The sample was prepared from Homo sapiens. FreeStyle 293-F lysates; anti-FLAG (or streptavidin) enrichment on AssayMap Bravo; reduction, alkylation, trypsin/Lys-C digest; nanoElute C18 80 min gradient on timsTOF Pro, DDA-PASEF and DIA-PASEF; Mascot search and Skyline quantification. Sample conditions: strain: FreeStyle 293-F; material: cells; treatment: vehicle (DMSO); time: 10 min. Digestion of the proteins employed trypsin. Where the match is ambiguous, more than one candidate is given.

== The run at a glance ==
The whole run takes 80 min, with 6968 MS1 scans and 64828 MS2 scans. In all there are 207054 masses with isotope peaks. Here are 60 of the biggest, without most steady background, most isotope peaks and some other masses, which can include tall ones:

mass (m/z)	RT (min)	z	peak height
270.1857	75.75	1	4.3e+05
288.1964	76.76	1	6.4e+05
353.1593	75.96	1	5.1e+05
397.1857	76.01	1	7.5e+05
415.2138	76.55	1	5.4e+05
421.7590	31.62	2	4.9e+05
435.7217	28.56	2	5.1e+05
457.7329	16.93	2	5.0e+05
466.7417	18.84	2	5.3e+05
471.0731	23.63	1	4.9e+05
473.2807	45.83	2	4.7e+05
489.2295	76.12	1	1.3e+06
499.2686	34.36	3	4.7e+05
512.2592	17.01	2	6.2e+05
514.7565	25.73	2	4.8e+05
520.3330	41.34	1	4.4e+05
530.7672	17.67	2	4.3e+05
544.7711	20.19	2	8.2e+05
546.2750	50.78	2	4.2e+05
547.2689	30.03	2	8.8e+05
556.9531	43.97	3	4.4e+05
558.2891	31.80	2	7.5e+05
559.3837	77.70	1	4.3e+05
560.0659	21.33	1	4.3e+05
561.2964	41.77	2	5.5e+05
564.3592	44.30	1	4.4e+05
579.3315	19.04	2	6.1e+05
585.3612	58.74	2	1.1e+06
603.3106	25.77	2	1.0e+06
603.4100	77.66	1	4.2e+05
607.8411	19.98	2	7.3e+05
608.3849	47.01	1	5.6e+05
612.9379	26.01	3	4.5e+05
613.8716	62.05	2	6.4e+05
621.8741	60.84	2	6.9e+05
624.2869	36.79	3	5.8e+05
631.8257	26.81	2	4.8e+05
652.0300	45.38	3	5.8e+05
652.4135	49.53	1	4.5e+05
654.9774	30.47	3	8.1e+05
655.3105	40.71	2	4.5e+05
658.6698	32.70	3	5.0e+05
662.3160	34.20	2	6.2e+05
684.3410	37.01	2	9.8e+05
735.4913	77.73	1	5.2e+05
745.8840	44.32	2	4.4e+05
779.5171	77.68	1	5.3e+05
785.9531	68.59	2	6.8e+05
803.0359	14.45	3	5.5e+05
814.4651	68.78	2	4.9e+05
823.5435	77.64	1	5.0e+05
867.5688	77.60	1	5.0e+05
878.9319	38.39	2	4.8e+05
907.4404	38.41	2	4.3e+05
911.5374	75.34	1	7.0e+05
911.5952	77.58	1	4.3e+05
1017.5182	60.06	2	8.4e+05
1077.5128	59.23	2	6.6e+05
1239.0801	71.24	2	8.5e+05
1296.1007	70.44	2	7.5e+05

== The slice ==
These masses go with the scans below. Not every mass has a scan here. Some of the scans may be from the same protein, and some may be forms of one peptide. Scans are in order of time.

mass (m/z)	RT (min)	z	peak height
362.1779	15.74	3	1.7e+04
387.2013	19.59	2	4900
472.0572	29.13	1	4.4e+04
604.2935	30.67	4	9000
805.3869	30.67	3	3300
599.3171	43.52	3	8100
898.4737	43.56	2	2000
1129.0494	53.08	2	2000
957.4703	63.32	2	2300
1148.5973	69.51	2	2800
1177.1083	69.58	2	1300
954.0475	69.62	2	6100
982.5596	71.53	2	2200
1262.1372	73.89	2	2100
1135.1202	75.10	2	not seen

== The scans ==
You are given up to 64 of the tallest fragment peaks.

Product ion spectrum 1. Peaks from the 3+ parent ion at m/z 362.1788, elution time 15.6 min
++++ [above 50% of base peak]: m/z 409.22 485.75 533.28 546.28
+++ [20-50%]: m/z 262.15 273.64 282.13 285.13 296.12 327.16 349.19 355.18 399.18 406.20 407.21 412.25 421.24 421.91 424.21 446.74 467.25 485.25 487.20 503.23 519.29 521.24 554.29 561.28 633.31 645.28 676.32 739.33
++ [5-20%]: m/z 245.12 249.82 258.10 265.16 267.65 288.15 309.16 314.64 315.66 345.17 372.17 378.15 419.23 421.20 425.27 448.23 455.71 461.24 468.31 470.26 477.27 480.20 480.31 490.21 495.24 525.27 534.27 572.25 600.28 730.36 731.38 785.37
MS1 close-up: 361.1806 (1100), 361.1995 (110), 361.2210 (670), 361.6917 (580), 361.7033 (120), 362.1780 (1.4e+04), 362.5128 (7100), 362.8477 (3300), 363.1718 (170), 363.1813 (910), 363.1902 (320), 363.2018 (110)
Interpretation: REQADFYR (moderate)
Peak labels:
485.25  b4
600.28  b5
455.71  b7^2
327.16  y5-H2O^2

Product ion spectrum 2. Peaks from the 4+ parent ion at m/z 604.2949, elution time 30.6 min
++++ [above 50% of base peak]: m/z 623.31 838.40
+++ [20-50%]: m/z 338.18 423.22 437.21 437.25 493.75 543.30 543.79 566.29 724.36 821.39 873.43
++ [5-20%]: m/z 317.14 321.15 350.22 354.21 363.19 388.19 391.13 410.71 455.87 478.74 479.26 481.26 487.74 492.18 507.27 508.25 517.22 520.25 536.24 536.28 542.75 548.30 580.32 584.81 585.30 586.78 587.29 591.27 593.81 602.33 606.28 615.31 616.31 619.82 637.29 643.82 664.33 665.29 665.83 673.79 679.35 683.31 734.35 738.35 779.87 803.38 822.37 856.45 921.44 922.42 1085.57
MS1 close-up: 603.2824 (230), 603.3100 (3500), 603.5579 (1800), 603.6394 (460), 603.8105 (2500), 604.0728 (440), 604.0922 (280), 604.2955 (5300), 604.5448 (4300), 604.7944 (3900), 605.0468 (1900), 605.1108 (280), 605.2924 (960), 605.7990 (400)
Interpretation: VLHEAEGHIVTC(+57.02)ETNTGEVYR (very strong)
Peak labels:
338.18  y2
437.25  y3
566.29  y4
623.31  y5
724.36  y6
838.40  y7
665.29  y11^2
350.22  b3
479.26  b4
679.35  b6
873.43  b8
437.21  b8^2
493.75  b9^2
1085.57  b10
543.30  b10^2
593.81  b11^2
738.35  b13^2
321.15  y2-NH3
606.28  y5-NH3
821.39  y7-NH3
410.71  y7-H2O^2
921.44  y8-H2O
922.42  y8-NH3
584.81  b11-H2O^2
779.87  b14-H2O^2
391.13  internal TC(+57.02)E
492.18  internal TC(+57.02)ET
585.30  b11-H2O^2 13C

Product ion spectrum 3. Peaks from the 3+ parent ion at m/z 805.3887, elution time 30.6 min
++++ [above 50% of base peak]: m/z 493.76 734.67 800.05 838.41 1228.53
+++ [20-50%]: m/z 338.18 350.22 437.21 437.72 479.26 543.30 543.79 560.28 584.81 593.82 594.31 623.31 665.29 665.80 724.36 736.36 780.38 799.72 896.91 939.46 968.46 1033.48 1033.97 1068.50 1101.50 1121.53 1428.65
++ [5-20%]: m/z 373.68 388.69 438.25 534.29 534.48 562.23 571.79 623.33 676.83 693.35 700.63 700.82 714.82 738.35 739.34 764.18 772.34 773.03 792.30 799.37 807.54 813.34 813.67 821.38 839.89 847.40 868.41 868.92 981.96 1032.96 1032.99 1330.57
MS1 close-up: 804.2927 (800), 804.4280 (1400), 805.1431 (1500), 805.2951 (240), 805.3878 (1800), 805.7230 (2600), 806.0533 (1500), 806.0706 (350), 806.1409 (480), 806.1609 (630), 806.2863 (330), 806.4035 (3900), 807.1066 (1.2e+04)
Same neutral mass as scan 2, in a different charge state and at about the same time. Shared peaks include that scan's b10^2, b11^2, b13^2, y2, y5, y6, y7 and y11^2.
Interpretation: VLHEAEGHIVTC(+57.02)ETNTGEVYR (very strong)
Peak labels:
338.18  y2
623.31  y5
724.36  y6
838.41  y7
939.46  y8
1068.50  y9
1228.53  y10
665.29  y11^2
1428.65  y12
714.82  y12^2
839.89  y14^2
868.41  y15^2
968.46  y17^2
1032.96  y18^2
1101.50  y19^2
734.67  y19^3
350.22  b3
479.26  b4
736.36  b7
437.21  b8^2
493.76  b9^2
543.30  b10^2
593.82  b11^2
738.35  b13^2
821.38  y7-NH3
534.29  b10-H2O^2
584.81  b11-H2O^2
799.37  precursor-H2O^3
799.72  precursor-NH3^3
543.79  b10^2 13C
800.05  precursor-NH3^3 13C
868.92  y15^2 13C

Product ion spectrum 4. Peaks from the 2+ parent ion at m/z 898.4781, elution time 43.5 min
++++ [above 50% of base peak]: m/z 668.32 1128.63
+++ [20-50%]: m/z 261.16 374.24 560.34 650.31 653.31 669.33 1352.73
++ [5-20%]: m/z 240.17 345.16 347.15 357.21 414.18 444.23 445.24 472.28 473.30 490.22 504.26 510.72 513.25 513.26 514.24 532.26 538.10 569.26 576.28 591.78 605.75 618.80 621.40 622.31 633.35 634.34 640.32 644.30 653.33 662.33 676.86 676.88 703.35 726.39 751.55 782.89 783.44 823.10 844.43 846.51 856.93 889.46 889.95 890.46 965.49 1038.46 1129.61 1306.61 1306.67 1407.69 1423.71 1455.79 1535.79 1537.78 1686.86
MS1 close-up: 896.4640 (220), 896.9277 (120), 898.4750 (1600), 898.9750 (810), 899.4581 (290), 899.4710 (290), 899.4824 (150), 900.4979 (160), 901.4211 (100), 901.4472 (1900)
Interpretation: C(+57.02)AIVSHPADSVVSVLNK (very strong)
Peak labels:
261.16  y2
374.24  y3
473.30  y4
560.34  y5
1128.63  y11
633.35  y12^2
1352.73  y13
676.86  y13^2
726.39  y14^2
345.16  b3
444.23  b4
668.32  b6
1038.46  b10
569.26  b11^2
618.80  b12^2
662.33  b13^2
1535.79  b15
357.21  y3-NH3
513.25  b5-H2O
650.31  b6-H2O
510.72  b10-H2O^2
653.31  b13-H2O^2
640.32  a6
889.46  precursor-H2O^2
889.95  precursor-NH3^2

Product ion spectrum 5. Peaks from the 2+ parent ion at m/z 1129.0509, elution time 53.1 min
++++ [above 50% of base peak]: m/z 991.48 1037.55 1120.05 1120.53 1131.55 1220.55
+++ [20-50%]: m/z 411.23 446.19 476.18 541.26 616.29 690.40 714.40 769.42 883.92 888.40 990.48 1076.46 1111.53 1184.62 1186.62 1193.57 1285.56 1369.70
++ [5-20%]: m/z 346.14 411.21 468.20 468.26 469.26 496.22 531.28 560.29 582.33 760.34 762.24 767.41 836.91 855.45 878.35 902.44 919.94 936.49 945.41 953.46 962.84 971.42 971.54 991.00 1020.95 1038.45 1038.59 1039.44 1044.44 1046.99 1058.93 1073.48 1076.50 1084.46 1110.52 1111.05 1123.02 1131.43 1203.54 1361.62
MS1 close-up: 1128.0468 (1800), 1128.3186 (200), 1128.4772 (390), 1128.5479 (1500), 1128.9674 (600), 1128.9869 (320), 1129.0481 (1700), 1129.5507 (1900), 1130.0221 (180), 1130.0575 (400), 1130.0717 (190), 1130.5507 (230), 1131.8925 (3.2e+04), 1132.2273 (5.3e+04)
Interpretation: (+57.02)-ATDTINSQGQFPSYLETVTK (weak)
Peak labels:
690.40  y6
1037.55  y9
1184.62  y10
1369.70  y12
446.19  b4
760.34  b7
888.40  b8
945.41  b9
1073.48  b10
1220.55  b11
560.29  y5-NH3
541.26  b5-H2O
1203.54  b11-NH3
1120.05  precursor-H2O^2
1120.53  precursor-NH3^2

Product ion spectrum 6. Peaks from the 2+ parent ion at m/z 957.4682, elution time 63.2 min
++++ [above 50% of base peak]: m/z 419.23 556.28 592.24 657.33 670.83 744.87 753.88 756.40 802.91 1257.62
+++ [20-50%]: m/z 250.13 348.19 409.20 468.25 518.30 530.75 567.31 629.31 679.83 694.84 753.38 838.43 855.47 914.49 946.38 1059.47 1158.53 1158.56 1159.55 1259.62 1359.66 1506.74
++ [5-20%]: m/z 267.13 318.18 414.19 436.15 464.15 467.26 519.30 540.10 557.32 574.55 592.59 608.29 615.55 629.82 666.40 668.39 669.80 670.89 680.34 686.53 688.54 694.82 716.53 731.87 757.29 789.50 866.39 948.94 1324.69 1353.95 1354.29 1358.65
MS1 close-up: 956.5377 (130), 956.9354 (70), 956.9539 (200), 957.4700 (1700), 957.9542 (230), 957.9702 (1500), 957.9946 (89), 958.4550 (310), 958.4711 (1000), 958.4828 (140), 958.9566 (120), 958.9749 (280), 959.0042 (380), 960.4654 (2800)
Interpretation: SEC(+57.02)SKPEQLVVTFVAGY (very strong)
Peak labels:
409.20  y4
556.28  y5
657.33  y6
756.40  y7
855.47  y8
464.15  b4
592.24  b5
946.38  b8
1059.47  b9
1158.53  b10
1257.62  b11
629.31  b11^2
1358.65  b12
679.83  b12^2
753.38  b13^2
802.91  b14^2
838.43  b15^2
670.83  b12-H2O^2
744.87  b13-NH3^2
436.15  a4
948.94  precursor-NH3^2
318.18  internal FVA
348.19  internal VTF
419.23  internal TFVA
468.25  internal PEQL
567.31  internal PEQLV
753.88  b13^2 13C

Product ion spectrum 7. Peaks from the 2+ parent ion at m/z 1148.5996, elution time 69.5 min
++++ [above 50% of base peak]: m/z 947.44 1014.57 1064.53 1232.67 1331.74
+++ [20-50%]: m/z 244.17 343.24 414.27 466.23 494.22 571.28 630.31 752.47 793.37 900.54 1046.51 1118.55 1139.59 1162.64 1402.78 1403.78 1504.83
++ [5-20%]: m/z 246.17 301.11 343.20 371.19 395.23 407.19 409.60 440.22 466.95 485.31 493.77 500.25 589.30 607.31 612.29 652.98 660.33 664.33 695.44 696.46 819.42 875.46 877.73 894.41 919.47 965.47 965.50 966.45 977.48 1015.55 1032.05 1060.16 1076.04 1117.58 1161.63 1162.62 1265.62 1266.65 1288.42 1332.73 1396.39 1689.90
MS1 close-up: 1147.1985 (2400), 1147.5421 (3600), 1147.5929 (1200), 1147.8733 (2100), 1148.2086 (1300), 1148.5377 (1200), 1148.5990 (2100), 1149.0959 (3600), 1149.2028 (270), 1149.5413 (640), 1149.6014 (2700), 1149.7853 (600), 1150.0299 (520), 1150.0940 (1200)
Interpretation: AYTASLGETAVAFDFGPLAAVPK (very strong)
Peak labels:
244.17  y2
343.24  y3
414.27  y4
485.31  y5
695.44  y7
752.47  y8
1014.57  y10
1161.63  y11
1232.67  y12
1331.74  y13
1402.78  y14
1689.90  y17
407.19  b4
494.22  b5
607.31  b6
664.33  b7
793.37  b8
894.41  b9
965.47  b10
1064.53  b11
589.30  b6-H2O
947.44  b10-H2O
1046.51  b11-H2O
466.23  a5
1139.59  precursor-H2O^2
343.20  internal TAVA
1403.78  y14 13C

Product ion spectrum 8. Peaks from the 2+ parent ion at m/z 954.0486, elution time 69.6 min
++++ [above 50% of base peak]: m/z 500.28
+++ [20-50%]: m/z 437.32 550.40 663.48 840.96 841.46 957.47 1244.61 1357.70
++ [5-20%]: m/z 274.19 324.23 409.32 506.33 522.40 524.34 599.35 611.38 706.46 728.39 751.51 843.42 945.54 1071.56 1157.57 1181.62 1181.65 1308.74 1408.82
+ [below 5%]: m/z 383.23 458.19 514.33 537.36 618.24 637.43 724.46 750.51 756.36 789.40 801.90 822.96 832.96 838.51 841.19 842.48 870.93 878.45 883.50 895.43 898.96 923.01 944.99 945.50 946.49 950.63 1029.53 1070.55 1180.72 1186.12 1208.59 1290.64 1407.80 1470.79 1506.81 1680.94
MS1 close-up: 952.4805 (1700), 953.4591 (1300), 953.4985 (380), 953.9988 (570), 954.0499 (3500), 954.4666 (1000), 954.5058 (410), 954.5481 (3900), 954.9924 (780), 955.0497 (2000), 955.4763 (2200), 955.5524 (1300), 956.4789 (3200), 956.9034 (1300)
Interpretation: LIPLLLSSLNDEVPEVR (very strong)
Peak labels:
274.19  y2
500.28  y4
599.35  y5
728.39  y6
843.42  y7
957.47  y8
1070.55  y9
1157.57  y10
1244.61  y11
1357.70  y12
1470.79  y13
1680.94  y15
840.96  y15^2
324.23  b3
437.32  b4
550.40  b5
663.48  b6
750.51  b7
950.63  b9
1308.74  b12
1407.80  b13
409.32  a4
522.40  a5
945.54  precursor-NH3^2
524.34  internal PLLLS
611.38  internal PLLLSS
841.46  y15^2 13C
1408.82  b13 13C

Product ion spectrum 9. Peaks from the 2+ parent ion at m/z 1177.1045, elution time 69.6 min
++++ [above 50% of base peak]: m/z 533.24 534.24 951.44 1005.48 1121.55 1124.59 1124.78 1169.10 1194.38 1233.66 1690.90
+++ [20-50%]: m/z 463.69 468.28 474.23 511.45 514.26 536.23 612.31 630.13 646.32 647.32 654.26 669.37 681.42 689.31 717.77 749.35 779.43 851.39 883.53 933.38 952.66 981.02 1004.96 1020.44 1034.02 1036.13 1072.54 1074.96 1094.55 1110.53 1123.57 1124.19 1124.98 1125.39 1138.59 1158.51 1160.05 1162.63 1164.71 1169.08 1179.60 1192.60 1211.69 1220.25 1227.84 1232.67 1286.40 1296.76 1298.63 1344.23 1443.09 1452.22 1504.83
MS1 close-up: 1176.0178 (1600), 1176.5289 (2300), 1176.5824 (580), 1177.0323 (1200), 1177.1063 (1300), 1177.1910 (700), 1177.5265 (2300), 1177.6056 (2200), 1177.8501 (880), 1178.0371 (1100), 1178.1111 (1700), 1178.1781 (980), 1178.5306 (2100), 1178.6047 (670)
Interpretation: (+57.02)-AYTASLGETAVAFDFGPLAAVPK (weak)
Peak labels:
1232.67  y12
981.02  y20^2
951.44  b9
1121.55  b11
1192.60  b12
468.28  y5-NH3
533.24  b5-H2O
646.32  b6-H2O

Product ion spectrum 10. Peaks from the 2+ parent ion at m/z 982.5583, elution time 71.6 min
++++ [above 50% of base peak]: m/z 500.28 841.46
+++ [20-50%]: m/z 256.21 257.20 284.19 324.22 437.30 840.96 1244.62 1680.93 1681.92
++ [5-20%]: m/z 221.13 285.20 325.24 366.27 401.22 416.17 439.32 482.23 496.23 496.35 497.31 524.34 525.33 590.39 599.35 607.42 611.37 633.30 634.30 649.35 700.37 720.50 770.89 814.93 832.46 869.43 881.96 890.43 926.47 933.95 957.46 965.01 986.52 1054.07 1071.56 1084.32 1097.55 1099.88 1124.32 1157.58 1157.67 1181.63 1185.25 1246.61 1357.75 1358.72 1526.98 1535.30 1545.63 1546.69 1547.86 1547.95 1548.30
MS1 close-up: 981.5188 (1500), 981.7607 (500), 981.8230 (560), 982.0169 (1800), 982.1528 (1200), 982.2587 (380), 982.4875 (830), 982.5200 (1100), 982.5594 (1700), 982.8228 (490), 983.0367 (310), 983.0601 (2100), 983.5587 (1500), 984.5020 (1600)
Interpretation: (+57.02)-LIPLLLSSLNDEVPEVR (very weak)
Peak labels:
500.28  y4
599.35  y5
957.46  y8
1157.58  y10
1244.62  y11
1680.93  y15
840.96  y15^2
284.19  b2
607.42  b5
720.50  b6
832.46  y15-NH3^2
256.21  a2
1681.92  y15 13C

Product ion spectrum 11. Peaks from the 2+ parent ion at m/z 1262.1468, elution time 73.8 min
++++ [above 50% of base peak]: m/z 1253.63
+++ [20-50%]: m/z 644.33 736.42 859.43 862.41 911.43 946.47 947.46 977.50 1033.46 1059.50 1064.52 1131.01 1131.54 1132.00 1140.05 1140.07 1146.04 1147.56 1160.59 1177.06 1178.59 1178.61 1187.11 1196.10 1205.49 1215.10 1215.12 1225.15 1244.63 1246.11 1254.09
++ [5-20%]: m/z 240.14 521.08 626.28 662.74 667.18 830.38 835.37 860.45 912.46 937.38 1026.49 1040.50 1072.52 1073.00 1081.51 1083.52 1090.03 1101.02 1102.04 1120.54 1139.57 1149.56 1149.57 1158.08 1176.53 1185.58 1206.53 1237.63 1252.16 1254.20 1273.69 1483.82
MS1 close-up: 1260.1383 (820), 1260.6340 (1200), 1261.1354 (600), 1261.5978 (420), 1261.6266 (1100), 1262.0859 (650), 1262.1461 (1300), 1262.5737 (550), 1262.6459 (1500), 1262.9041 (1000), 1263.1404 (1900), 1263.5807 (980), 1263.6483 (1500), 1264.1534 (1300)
Interpretation: (+57.02)-GESTVLSFVSWLTLSGPEQSSVR (very weak)
Peak labels:
859.43  y8
946.47  y9
1160.59  y11
1273.69  y12
644.33  b6
977.50  b9
1253.63  precursor-NH3^2

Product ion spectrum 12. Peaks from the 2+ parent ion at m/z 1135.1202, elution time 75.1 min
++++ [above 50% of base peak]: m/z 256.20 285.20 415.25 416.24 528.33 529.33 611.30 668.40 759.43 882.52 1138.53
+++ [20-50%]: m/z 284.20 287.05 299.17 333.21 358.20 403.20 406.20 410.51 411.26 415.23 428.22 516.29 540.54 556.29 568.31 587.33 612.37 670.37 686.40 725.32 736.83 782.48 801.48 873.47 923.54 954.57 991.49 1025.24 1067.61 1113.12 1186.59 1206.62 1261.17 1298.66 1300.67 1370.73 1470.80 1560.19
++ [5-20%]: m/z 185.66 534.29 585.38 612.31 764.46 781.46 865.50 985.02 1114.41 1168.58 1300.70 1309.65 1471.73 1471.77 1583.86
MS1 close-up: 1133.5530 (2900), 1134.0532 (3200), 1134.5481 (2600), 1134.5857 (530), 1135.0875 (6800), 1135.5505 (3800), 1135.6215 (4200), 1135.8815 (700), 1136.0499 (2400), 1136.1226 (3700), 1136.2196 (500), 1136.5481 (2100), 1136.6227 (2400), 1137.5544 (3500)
Interpretation: (+57.02)-IIMIGTLTALQWFIYDSVK (weak)
Peak labels:
333.21  y3
611.30  y5
1298.66  y10
1583.86  y13
284.20  b2
415.23  b3
528.33  b4
686.40  b6
1168.58  y9-NH3
985.02  y17-NH3^2
781.46  b7-H2O
882.52  b8-H2O
256.20  a2

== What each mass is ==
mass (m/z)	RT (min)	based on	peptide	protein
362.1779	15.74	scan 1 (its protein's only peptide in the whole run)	REQADFYR (uncertain)	CHD6, if the peptide is right (rests on one peptide)
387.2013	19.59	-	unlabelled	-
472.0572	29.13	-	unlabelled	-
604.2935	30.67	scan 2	VLHEAEGHIVTC(+57.02)ETNTGEVYR	SNRPD3
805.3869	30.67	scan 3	VLHEAEGHIVTC(+57.02)ETNTGEVYR	SNRPD3
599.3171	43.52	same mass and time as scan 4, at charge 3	C(+57.02)AIVSHPADSVVSVLNK	SLC25A3 (or a close relative)
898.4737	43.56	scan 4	C(+57.02)AIVSHPADSVVSVLNK	SLC25A3 (or a close relative)
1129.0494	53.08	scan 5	(+57.02)-ATDTINSQGQFPSYLETVTK (only a guess)	DNAAF5, if the peptide is right
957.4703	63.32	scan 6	SEC(+57.02)SKPEQLVVTFVAGY	SLC25A3 (or a close relative)
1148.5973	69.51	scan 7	AYTASLGETAVAFDFGPLAAVPK	NUP88
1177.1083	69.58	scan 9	(+57.02)-AYTASLGETAVAFDFGPLAAVPK (only a guess)	NUP88, if the peptide is right
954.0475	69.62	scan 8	LIPLLLSSLNDEVPEVR	DNAAF5
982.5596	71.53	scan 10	(+57.02)-LIPLLLSSLNDEVPEVR (only a guess)	DNAAF5, if the peptide is right
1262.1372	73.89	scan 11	(+57.02)-GESTVLSFVSWLTLSGPEQSSVR (only a guess)	GBF1, if the peptide is right
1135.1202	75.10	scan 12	(+57.02)-IIMIGTLTALQWFIYDSVK (only a guess)	SLC25A3 (or a close relative), if the peptide is right

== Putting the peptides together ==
- Scans 4 and 6: 2 peptides of Isoform B of Solute carrier family 25 member 3 (SLC25A3, Q00325-2). These scans cover residues 254-270 and 276-292 of its 361 residues. Each could also come from a close relative. Scan 12 may belong here too.